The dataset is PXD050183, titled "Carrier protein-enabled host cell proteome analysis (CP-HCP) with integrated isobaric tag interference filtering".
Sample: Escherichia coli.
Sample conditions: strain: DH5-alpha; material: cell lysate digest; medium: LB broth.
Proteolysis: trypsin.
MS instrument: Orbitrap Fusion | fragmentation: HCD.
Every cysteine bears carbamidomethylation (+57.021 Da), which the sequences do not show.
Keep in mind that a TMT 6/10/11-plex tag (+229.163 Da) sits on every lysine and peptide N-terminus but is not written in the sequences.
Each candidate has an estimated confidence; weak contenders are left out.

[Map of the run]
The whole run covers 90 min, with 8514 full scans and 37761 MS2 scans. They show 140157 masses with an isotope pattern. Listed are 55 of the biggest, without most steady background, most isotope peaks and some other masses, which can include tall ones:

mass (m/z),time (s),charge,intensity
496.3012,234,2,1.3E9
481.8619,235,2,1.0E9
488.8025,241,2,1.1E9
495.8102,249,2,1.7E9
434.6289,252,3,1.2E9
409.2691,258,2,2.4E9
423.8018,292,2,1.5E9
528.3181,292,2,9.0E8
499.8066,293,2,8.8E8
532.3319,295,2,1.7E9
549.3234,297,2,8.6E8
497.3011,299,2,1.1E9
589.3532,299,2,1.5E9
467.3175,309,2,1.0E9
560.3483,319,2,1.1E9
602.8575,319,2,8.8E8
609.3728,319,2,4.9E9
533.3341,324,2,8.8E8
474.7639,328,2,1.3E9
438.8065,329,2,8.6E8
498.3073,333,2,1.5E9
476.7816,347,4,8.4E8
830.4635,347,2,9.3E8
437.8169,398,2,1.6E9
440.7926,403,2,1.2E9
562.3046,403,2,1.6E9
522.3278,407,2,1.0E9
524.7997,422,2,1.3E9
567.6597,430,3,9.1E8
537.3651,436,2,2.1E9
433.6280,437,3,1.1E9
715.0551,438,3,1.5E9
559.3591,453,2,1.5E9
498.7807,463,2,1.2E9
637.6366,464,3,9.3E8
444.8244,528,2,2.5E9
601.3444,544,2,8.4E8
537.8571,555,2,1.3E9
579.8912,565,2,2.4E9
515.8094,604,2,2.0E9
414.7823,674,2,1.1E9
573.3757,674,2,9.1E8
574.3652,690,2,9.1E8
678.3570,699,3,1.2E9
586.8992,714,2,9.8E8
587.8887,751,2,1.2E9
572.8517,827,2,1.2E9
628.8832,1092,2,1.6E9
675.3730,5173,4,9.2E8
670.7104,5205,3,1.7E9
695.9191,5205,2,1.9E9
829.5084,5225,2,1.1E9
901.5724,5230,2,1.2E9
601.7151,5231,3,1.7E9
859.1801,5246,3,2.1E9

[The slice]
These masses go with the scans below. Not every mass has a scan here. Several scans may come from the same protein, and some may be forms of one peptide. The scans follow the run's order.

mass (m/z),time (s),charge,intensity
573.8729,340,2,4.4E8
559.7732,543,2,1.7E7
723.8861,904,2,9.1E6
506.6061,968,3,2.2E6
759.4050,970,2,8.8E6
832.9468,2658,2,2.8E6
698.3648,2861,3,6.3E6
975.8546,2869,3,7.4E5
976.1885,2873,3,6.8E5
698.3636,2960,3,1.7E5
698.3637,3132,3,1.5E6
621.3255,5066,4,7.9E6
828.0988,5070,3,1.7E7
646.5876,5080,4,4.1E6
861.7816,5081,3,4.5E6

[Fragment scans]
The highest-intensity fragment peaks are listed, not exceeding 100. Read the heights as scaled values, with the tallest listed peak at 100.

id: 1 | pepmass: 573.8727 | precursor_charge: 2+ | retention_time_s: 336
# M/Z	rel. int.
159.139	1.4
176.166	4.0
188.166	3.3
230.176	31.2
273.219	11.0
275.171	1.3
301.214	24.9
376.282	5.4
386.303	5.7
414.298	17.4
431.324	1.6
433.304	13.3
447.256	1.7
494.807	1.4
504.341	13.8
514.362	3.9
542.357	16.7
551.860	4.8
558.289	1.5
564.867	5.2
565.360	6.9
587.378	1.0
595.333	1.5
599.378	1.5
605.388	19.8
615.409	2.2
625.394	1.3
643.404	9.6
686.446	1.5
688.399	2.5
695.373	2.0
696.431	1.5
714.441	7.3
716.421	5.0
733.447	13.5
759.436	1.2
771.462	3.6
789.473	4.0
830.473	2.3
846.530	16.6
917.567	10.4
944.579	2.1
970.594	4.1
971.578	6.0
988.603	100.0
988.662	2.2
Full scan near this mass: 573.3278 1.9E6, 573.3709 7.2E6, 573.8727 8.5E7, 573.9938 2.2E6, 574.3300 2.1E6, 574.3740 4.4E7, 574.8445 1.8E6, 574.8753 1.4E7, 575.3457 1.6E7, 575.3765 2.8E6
Marked peaks: a_1 = 273.219 | b_1 = 301.214 | y_1 = 376.282 | a_2 = 386.303 | b_2 = 414.298 | y_2 = 433.304 | y_3 = 504.341 | a_3 = 514.362 | b_3 = 542.357 | precursor-H2O++ = 564.867 | precursor-NH3++ = 565.360 | y_4-H2O = 587.378 | y_4 = 605.388 | a_4 = 615.409 | b_4-H2O = 625.394 | b_4 = 643.404 | a_5 = 686.446 | b_5-H2O = 696.431 | b_5 = 714.441 | y_5-NH3 = 716.421 | y_5 = 733.447 | b_6 = 771.462 | y_6 = 846.530
Proposed peptides:
  ALQTAGK, probability 99%
From: Ribose import binding protein RbsB (rbsB, P02925)

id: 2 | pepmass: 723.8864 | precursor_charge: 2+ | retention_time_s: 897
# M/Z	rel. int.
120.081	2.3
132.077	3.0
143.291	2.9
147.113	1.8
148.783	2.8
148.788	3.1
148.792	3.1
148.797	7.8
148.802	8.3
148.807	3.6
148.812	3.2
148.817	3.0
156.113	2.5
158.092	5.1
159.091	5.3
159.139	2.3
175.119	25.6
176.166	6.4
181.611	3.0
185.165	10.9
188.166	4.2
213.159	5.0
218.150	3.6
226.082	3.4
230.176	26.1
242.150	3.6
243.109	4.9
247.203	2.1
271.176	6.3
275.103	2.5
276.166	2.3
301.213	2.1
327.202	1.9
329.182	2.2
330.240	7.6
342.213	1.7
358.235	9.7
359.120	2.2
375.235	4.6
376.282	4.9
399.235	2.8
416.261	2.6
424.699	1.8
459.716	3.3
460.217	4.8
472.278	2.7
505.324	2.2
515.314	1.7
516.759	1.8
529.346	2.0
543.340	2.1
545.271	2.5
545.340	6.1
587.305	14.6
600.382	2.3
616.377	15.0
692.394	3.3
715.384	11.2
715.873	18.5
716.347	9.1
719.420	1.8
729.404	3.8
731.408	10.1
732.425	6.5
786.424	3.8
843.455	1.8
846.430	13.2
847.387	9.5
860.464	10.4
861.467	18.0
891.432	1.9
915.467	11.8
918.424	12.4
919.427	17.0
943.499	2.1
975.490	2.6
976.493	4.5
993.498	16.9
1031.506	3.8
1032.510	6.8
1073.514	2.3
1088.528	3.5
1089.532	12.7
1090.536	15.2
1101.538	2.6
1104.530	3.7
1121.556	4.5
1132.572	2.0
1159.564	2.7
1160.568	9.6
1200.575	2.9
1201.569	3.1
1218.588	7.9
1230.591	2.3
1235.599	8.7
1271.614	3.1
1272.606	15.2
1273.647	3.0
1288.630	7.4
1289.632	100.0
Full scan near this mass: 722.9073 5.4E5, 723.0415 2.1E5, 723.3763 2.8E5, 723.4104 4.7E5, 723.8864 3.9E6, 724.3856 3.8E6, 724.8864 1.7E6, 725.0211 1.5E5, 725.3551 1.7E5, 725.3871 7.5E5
Marked peaks: y_1-NH3 = 158.092 | y_1 = 175.119 | internal-ALG = 242.150 | y_2-NH3 = 271.176 | a_1 = 330.240 | y_3-NH3 = 342.213 | b_1 = 358.235 | internal-NDE = 359.120 | y_4-NH3 = 399.235 | y_4 = 416.261 | b_2 = 472.278 | y_5 = 529.346 | y_10++ = 545.271 | b_3 = 587.305 | y_6 = 600.382 | b_4 = 716.347 | y_8-NH3 = 843.455 | b_5 = 847.387 | y_8 = 860.464 | b_6 = 918.424 | y_9 = 975.490 | b_7 = 1031.506 | b_8 = 1088.528 | y_10 = 1089.532 | y_10 M+1 = 1090.536 | b_9 = 1159.564
Proposed peptides:
  QNDEMALGALR, probability 99%
From: Ribose import binding protein RbsB (rbsB, P02925)

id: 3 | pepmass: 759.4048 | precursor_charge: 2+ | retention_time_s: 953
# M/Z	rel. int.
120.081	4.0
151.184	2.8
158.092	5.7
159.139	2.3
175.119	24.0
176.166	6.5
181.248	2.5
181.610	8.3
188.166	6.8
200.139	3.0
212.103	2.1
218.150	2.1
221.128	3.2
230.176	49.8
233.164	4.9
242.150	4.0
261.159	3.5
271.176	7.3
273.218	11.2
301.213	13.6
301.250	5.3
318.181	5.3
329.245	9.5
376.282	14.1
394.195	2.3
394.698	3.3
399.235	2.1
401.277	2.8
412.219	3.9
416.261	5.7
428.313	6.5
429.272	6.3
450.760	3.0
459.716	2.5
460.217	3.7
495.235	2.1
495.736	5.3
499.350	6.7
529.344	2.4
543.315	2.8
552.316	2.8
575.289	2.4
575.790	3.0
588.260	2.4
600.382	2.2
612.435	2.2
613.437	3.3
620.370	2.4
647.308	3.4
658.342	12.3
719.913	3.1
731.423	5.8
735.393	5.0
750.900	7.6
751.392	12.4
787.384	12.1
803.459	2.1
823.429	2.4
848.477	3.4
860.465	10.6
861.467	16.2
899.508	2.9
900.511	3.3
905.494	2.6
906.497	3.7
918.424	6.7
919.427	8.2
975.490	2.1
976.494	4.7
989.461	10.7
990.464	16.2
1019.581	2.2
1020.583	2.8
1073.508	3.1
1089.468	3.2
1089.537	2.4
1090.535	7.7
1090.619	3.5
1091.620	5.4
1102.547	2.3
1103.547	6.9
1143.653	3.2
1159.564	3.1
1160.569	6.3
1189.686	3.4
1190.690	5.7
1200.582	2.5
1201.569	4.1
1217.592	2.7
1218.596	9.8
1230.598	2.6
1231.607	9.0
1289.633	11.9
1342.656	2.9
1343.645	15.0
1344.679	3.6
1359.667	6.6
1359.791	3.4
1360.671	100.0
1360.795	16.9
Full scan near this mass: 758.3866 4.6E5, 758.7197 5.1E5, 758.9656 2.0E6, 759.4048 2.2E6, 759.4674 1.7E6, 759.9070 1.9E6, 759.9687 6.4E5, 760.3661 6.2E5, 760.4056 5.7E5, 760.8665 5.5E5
Against scan 2, the neutral mass is about 71.04 Da heavier. Recurring here: scan 2's y_1, y_4, y_5, y_6, y_8, y_9 and y_10. Moved by the same mass: that scan's b_1 to 429.272 (b_2 here), b_2 to 543.315 (b_3 here), b_3 to 658.342 (b_4 here), b_4 to 787.384 (b_5 here), b_5 to 918.424 (b_6 here).
Marked peaks: y_1-NH3 = 158.092 | y_1 = 175.119 | internal-ALG = 242.150 | y_2-NH3 = 271.176 | b_1 = 301.213 | y_4-NH3 = 399.235 | a_2 = 401.277 | y_4 = 416.261 | b_2 = 429.272 | y_5 = 529.344 | b_3 = 543.315 | y_6 = 600.382 | b_4 = 658.342 | y_7 = 731.423 | precursor-NH3++ = 750.900 | b_5 = 787.384 | y_8 = 860.465 | b_6 = 918.424 | y_9 = 975.490 | b_7 = 989.461 | y_10 = 1089.537 | b_8 = 1102.547 | b_9 = 1159.564 | y_11-NH3 = 1200.582 | y_11 = 1217.592 | b_10 = 1230.598
Proposed peptides:
  AQNDEMALGALR, probability 99%
From: Ribose import binding protein RbsB (rbsB, P02925)

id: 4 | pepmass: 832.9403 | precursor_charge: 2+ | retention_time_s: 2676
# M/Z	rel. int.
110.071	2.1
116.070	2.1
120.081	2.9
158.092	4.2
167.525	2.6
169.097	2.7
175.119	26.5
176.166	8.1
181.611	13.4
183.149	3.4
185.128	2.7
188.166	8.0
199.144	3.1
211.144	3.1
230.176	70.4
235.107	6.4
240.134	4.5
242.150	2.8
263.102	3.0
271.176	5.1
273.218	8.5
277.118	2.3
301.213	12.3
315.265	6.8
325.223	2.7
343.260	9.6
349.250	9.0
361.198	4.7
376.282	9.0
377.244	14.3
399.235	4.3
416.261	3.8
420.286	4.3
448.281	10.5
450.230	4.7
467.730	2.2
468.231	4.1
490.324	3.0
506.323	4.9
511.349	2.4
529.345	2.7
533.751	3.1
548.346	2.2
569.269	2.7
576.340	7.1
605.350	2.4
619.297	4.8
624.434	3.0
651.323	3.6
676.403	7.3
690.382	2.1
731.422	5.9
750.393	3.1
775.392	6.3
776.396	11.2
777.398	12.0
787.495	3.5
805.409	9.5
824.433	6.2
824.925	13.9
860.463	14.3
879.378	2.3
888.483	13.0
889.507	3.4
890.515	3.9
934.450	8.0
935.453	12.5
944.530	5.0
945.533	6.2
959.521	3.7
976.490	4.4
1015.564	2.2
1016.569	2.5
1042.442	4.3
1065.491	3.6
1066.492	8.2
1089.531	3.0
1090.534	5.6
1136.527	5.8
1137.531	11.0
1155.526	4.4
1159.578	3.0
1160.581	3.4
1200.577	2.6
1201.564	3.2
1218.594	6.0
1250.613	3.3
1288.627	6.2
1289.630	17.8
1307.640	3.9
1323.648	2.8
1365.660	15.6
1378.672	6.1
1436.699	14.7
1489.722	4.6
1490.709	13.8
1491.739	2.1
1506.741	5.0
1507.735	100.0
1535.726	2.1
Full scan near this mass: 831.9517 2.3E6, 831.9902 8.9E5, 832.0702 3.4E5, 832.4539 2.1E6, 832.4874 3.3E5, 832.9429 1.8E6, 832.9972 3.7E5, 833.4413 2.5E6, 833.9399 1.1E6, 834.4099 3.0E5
Relative to scan 3, the neutral mass is about 147.07 Da heavier. The peaks in common include that scan's y_1, y_4, y_5, y_7, y_8 and y_10. Shifted by that mass: that scan's b_1 to 448.281 (b_2 here), b_2 to 576.340 (b_3 here), b_3 to 690.382 (b_4 here), b_4 to 805.409 (b_5 here), b_5 to 934.450 (b_6 here).
Marked peaks: immonium F = 120.081 | y_1-NH3 = 158.092 | y_1 = 175.119 | internal-ALG = 242.150 | y_2-NH3 = 271.176 | a_1 = 349.250 | b_1 = 377.244 | y_4-NH3 = 399.235 | y_4 = 416.261 | a_2 = 420.286 | b_2 = 448.281 | y_5 = 529.345 | a_3 = 548.346 | b_3 = 576.340 | b_4 = 690.382 | y_7 = 731.422 | b_5 = 805.409 | precursor-NH3++ = 824.433 | y_8 = 860.463 | b_6 = 934.450 | b_7 = 1065.491 | y_10 = 1089.531 | b_8 = 1136.527 | y_11-NH3 = 1200.577 | y_12 = 1288.627
Proposed peptides:
  FAQNDEMALGALR, probability 99%
From: Ribose import binding protein RbsB (rbsB, P02925)

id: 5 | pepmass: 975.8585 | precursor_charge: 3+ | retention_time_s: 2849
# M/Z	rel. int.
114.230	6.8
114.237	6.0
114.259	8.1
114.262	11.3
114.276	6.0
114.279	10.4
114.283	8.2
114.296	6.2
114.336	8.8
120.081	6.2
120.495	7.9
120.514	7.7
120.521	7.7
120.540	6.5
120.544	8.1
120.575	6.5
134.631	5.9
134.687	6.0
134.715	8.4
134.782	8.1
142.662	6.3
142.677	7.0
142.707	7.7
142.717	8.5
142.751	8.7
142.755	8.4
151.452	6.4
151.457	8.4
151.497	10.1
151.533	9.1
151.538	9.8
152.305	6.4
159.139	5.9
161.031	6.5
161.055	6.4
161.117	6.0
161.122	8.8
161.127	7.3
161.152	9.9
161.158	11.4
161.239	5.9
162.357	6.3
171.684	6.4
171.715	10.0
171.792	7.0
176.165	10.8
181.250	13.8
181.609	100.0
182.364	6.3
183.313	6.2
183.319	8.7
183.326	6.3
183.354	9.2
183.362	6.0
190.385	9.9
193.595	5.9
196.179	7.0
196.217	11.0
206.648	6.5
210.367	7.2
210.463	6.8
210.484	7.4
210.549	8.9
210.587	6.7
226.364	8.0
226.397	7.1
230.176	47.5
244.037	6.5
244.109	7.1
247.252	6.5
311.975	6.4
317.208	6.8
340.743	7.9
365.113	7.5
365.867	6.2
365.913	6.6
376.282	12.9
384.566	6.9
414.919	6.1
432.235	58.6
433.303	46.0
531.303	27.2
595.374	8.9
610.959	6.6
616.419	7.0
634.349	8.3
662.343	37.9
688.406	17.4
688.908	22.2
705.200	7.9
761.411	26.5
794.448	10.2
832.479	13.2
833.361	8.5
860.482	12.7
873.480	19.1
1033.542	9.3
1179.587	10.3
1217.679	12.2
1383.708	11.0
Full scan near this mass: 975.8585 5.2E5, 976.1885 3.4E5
Marked peaks: immonium F = 120.081 | b_1 = 317.208 | y_1 = 376.282 | b_2 = 432.235 | y_2 = 433.303 | b_3 = 531.303 | y_7++ = 595.374 | a_4 = 634.349 | b_4 = 662.343 | y_9++ = 688.406 | y_9++ M+1 = 688.908 | b_5 = 761.411 | y_11++ = 794.448 | y_6 = 832.479 | b_6 = 860.482 | y_13++ = 873.480 | b_9 = 1179.587
Proposed peptides:
  SDVMVVGFDGTPDGEKAVNDGK at M+1, probability 99%
From: Ribose import binding protein RbsB (rbsB, P02925)

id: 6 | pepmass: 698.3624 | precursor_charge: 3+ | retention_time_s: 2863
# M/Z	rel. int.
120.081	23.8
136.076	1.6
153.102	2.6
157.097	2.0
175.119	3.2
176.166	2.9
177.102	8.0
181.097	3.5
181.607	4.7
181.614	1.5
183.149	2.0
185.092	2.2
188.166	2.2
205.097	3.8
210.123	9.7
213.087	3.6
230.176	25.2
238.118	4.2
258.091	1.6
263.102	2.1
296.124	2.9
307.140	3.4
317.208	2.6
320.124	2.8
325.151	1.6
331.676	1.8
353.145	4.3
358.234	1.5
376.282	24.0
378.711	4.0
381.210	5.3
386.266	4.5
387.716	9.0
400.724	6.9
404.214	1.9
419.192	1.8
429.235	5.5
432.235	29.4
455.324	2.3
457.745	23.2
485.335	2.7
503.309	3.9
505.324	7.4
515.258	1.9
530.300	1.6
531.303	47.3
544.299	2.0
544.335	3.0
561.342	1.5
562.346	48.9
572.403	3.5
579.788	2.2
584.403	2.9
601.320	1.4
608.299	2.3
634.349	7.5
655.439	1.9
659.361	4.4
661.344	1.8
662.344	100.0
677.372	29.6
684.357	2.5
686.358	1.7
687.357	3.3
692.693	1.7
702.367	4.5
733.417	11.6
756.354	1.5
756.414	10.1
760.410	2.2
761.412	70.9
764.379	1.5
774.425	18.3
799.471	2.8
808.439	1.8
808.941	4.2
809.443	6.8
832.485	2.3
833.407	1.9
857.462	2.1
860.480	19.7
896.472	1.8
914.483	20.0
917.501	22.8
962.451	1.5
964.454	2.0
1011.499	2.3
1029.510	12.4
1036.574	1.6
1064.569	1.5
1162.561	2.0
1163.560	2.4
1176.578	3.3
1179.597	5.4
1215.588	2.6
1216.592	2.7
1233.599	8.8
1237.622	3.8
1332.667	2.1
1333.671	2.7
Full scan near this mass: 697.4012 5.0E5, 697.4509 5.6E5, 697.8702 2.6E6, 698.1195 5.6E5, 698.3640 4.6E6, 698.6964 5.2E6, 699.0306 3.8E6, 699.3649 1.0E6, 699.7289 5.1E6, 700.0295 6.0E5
Marked peaks: immonium F = 120.081 | internal-T[Dehydrated]P-CO = 153.102 | internal-VG = 157.097 | internal-GF-CO = 177.102 | internal-T[Dehydrated]P = 181.097 | internal-PD-CO = 185.092 | internal-GF = 205.097 | internal-PD = 213.087 | internal-GT[Dehydrated]P = 238.118 | internal-FD = 263.102 | internal-T[Dehydrated]PD = 296.124 | b_1 = 317.208 | internal-GFD = 320.124 | internal-DGT[Dehydrated]P = 353.145 | y_1 = 376.282 | y_5-H2O++ = 378.711 | y_5++ = 387.716 | internal-VGFD = 419.192 | y_6++ = 429.235 | b_2 = 432.235 | y_7++ = 457.745 | a_3 = 503.309 | y_2 = 505.324 | y_8++ = 515.258 | b_3 = 531.303 | y_3-H2O = 544.335 | y_3 = 562.346 | y_9-H2O++ = 579.788 | y_10-H2O++ = 608.299 | a_4 = 634.349 | y_4-H2O = 659.361 | b_4 = 662.344 | y_4 = 677.372 | precursor-NH3+++ = 692.693 | a_5 = 733.417 | y_5-H2O = 756.414 | b_5 = 761.412 | y_5 = 774.425 | a_6 = 832.485 | y_6 = 857.462 | b_6 = 860.480 | y_7-H2O = 896.472 | y_7 = 914.483 | b_7 = 917.501 | y_8-H2O = 1011.499 | y_8 = 1029.510 | a_8 = 1036.574 | b_8 = 1064.569 | y_9 = 1176.578 | b_9 = 1179.597 | y_10-H2O = 1215.588 | y_10-H2O M+1 = 1216.592 | y_10 = 1233.599 | y_11 = 1332.667 | y_11 M+1 = 1333.671
Proposed peptides:
  SDVMVVGFDGT[Dehydrated]PDGEK, probability 90%
From: Ribose import binding protein RbsB (rbsB, P02925)

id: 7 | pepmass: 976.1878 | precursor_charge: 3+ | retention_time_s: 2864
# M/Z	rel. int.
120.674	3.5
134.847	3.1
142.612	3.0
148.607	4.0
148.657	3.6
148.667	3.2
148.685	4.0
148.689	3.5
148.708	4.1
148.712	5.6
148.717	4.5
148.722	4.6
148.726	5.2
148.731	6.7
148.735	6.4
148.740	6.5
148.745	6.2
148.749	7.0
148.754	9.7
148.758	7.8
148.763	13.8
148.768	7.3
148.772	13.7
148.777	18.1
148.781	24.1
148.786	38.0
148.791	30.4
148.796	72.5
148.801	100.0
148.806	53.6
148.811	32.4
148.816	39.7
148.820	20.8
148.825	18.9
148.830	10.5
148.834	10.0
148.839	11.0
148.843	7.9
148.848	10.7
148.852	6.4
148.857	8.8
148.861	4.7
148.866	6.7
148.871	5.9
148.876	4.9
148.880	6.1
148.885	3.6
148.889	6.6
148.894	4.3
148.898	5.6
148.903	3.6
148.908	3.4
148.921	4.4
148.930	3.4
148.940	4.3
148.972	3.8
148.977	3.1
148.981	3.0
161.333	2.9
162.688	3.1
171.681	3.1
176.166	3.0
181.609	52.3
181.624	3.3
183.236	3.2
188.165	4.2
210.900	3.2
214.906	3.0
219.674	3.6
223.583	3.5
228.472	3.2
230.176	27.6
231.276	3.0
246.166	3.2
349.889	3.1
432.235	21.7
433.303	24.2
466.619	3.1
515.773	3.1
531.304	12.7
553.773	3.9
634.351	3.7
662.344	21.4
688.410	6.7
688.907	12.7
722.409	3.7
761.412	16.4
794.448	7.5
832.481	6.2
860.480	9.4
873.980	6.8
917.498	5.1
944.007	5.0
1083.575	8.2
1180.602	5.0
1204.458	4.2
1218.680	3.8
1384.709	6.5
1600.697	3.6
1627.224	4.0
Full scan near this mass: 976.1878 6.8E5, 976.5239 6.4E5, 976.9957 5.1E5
Marked peaks: b_2 = 432.235 | y_2 = 433.303 | b_3 = 531.304 | a_4 = 634.351 | b_4 = 662.344 | y_9++ = 688.410 | y_9++ M+1 = 688.907 | b_5 = 761.412 | y_11++ = 794.448 | y_6 = 832.481 | b_6 = 860.480 | b_7 = 917.498 | b_19-NH3++ = 1180.602
Proposed peptides:
  SDVMVVGFDGTPDGEKAVNDGK at M+2, probability 90%
From: Ribose import binding protein RbsB (rbsB, P02925)

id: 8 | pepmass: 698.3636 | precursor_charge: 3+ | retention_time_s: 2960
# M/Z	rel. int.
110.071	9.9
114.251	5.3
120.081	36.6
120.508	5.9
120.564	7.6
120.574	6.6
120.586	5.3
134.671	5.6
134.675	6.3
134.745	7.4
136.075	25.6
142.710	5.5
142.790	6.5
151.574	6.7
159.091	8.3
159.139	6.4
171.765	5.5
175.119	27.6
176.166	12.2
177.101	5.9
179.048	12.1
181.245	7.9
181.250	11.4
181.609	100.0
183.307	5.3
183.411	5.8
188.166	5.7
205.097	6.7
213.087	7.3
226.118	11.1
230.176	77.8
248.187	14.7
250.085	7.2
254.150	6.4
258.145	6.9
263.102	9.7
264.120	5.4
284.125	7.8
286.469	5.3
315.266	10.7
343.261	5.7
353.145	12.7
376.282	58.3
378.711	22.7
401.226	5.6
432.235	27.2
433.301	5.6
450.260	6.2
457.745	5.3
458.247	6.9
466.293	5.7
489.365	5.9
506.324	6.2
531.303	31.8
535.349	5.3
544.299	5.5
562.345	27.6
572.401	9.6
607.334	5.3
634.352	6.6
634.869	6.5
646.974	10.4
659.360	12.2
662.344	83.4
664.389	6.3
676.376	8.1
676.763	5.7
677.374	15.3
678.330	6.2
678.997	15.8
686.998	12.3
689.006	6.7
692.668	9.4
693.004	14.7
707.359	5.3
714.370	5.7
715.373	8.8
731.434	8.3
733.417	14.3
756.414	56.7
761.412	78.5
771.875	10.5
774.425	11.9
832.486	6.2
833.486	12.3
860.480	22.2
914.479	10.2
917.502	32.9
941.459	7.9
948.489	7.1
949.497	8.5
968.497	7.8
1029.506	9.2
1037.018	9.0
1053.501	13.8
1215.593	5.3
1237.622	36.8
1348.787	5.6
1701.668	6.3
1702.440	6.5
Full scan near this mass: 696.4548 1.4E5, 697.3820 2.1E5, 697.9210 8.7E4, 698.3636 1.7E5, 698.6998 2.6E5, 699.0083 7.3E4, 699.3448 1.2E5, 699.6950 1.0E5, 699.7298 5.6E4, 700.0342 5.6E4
Marked peaks: no ion series assigned
Proposed peptides: unidentified

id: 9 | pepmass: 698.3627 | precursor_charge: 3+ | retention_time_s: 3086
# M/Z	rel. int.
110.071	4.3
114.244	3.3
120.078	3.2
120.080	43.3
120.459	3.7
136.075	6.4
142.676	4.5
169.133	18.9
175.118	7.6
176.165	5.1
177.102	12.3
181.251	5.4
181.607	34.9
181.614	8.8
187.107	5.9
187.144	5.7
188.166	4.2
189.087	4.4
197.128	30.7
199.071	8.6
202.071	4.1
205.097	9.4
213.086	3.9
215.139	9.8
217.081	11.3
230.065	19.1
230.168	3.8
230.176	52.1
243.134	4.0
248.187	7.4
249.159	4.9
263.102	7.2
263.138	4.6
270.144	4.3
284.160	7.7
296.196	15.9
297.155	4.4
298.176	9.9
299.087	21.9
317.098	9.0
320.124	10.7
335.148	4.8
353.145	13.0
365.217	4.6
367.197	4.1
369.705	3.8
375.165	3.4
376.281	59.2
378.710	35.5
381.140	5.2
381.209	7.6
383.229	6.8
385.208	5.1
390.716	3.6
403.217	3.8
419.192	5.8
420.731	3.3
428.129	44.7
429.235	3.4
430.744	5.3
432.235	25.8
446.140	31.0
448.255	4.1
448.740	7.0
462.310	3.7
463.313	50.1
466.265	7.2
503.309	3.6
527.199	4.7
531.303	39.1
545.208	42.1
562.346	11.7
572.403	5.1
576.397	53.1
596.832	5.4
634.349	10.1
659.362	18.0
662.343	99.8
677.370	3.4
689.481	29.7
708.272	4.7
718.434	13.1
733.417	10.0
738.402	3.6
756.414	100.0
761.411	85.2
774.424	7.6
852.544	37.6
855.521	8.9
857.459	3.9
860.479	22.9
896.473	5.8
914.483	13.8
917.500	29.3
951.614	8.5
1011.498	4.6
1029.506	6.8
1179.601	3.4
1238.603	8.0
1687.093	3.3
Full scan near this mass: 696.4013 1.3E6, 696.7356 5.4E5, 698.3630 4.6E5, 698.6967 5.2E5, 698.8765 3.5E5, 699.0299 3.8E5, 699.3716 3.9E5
Marked peaks: no ion series assigned
Proposed peptides: no peptide assigned

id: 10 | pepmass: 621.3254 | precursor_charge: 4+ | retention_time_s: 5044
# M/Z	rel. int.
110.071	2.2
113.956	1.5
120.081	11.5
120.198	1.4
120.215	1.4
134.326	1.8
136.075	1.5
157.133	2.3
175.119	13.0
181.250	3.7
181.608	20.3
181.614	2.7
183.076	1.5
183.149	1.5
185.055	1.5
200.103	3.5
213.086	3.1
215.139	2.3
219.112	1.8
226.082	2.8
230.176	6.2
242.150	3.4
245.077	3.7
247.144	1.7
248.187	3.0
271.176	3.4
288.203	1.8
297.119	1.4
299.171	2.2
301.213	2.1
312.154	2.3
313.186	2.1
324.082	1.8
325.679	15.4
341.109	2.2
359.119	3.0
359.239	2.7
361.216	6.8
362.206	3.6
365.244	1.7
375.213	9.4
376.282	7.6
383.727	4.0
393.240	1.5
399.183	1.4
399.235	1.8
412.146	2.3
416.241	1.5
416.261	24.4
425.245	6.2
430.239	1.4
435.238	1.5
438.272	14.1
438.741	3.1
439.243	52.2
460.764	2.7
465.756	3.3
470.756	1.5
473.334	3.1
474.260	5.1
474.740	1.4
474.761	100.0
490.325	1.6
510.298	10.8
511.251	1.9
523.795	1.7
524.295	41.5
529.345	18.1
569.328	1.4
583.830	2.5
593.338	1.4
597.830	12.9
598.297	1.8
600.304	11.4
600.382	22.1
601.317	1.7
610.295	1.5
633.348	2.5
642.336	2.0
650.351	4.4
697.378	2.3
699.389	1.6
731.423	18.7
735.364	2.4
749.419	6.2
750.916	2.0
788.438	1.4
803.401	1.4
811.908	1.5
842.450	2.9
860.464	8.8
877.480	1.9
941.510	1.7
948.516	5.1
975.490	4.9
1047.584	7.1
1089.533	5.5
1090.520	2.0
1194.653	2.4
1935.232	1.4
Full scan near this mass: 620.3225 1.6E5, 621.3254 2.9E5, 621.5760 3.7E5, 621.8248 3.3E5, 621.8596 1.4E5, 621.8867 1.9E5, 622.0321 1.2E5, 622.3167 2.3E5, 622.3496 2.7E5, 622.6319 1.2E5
Relative to scan 4, this peptide measures about 817.41 Da heavier. Recurring here: that scan's y_1, y_4, y_5, y_7, y_8 and y_10. Moved by the same mass: scan 4's b_1 to 1194.653 (b_9 here).
Marked peaks: immonium H = 110.071 | immonium F = 120.081 | y_1 = 175.119 | internal-QA = 200.103 | internal-PD = 213.086 | internal-FA = 219.112 | internal-ALG = 242.150 | internal-DE = 245.077 | internal-VF = 247.144 | y_2-NH3 = 271.176 | y_2 = 288.203 | internal-VQA = 299.171 | b_1 = 301.213 | internal-PDV = 312.154 | internal-ALGA = 313.186 | b_4++ = 325.679 | internal-NDE-H2O = 341.109 | internal-NDE = 359.119 | y_3 = 359.239 | b_5++ = 375.213 | y_4-NH3 = 399.235 | y_4 = 416.261 | b_6-H2O++ = 430.239 | b_2 = 438.272 | b_6++ = 439.243 | b_7-H2O++ = 465.756 | b_7++ = 474.761 | internal-PDVQA = 511.251 | b_8++ = 524.295 | y_5 = 529.345 | b_9++ = 597.830 | y_11-H2O++ = 600.304 | y_6 = 600.382 | b_10++ = 633.348 | b_4 = 650.351 | b_11++ = 697.378 | y_7 = 731.423 | b_5 = 749.419 | y_15++ = 803.401 | b_13++ = 811.908 | y_8-H2O = 842.450 | y_8 = 860.464 | b_6 = 877.480 | b_7 = 948.516 | y_9 = 975.490 | b_8 = 1047.584 | y_10 = 1089.533 | b_9 = 1194.653
Proposed peptides:
  AHPDVQAVFAQNDEMALGALR, probability 99%
From: Ribose import binding protein RbsB (rbsB, P02925)

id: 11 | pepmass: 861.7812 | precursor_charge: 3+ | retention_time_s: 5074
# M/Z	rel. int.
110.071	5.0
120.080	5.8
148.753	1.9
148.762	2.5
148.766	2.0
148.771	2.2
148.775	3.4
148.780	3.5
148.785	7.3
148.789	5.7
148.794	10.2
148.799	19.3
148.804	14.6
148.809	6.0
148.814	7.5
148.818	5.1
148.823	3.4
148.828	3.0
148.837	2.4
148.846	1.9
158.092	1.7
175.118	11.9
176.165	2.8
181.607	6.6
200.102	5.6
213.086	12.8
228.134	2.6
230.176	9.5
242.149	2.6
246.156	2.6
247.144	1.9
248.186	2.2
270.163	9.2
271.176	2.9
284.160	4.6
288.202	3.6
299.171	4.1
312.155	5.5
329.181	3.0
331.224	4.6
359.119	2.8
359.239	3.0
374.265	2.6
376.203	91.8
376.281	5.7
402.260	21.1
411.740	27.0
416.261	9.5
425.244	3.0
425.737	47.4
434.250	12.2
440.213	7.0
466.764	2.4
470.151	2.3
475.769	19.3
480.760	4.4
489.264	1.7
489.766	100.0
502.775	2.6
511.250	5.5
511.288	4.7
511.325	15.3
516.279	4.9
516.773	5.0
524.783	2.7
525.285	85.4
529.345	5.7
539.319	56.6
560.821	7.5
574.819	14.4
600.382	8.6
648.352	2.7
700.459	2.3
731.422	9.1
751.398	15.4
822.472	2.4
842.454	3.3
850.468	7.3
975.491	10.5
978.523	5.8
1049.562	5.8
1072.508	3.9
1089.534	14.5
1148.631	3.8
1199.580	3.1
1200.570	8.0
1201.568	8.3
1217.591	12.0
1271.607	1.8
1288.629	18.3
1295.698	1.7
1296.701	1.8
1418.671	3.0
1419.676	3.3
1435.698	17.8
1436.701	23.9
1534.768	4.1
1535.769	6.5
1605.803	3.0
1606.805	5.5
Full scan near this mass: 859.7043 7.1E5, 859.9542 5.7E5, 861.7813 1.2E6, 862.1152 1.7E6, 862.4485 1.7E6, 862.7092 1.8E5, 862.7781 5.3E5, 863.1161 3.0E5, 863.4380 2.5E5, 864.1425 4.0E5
Relative to scan 10, this peptide measures about 101.05 Da heavier. The peaks in common include that scan's y_2, y_3, y_4, y_5, y_6, y_7, y_9 and y_10. Shifted by that mass, divided by the ion's charge: that scan's b_1 to 402.260 (b_2 here), b_2 to 539.319 (b_3 here), b_4 to 751.398 (b_5 here), b_4++ to 376.203 (b_5++ here), b_5 to 850.468 (b_6 here).
Marked peaks: immonium H = 110.071 | immonium F = 120.080 | y_1-NH3 = 158.092 | y_1 = 175.118 | internal-QA = 200.102 | internal-PD = 213.086 | internal-VQ = 228.134 | internal-ALG = 242.149 | internal-VF = 247.144 | b_3++ = 270.163 | y_2-NH3 = 271.176 | y_2 = 288.202 | internal-VQA = 299.171 | internal-PDV = 312.155 | b_1 = 331.224 | internal-NDE = 359.119 | y_3 = 359.239 | a_2 = 374.265 | b_5++ = 376.203 | b_2 = 402.260 | y_4 = 416.261 | b_6++ = 425.737 | internal-PDVQ = 440.213 | b_7-H2O++ = 480.760 | b_7++ = 489.766 | internal-PDVQA = 511.250 | a_3 = 511.325 | b_8-H2O++ = 516.279 | b_8-NH3++ = 516.773 | b_8++ = 525.285 | y_5 = 529.345 | b_3 = 539.319 | b_9++ = 574.819 | y_6 = 600.382 | b_10++ = 648.352 | y_7 = 731.422 | b_5 = 751.398 | a_6 = 822.472 | y_8-H2O = 842.454 | b_6 = 850.468 | y_9 = 975.491 | b_7 = 978.523 | b_8 = 1049.562 | y_10-NH3 = 1072.508 | y_10 = 1089.534 | b_9 = 1148.631 | y_11-H2O = 1199.580 | y_11-NH3 = 1200.570 | y_11-NH3 M+1 = 1201.568 | y_11 = 1217.591 | y_12-NH3 = 1271.607 | y_12 = 1288.629 | b_10 = 1295.698 | b_10 M+1 = 1296.701 | y_13-NH3 = 1418.671 | y_13-NH3 M+1 = 1419.676 | y_13 = 1435.698 | y_13 M+1 = 1436.701 | y_14 = 1534.768 | y_14 M+1 = 1535.769 | y_15 = 1605.803 | y_15 M+1 = 1606.805
Proposed peptides:
  TAHPDVQAVFAQNDEMALGALR, probability 99%
From: Ribose import binding protein RbsB (rbsB, P02925)

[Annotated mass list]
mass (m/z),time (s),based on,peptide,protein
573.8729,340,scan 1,ALQTAGK,rbsB
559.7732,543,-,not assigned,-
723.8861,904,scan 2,QNDEMALGALR,rbsB
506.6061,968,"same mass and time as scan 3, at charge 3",AQNDEMALGALR,rbsB
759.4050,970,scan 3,AQNDEMALGALR,rbsB
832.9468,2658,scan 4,FAQNDEMALGALR,rbsB
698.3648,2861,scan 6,SDVMVVGFDGT[Dehydrated]PDGEK,rbsB
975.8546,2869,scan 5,SDVMVVGFDGTPDGEKAVNDGK at M+1,rbsB
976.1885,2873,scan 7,SDVMVVGFDGTPDGEKAVNDGK at M+2,rbsB
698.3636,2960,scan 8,not assigned,-
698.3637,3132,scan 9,not assigned,-
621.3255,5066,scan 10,AHPDVQAVFAQNDEMALGALR,rbsB
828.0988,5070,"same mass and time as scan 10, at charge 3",AHPDVQAVFAQNDEMALGALR,rbsB
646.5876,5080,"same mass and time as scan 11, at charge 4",TAHPDVQAVFAQNDEMALGALR,rbsB
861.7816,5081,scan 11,TAHPDVQAVFAQNDEMALGALR,rbsB

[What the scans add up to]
- Scans 1, 2, 3, 4, 5, 6, 7, 10 and 11: 8 peptides of Ribose import binding protein RbsB (rbsB, P02925). These scans cover residues 203-253 of its 296 residues.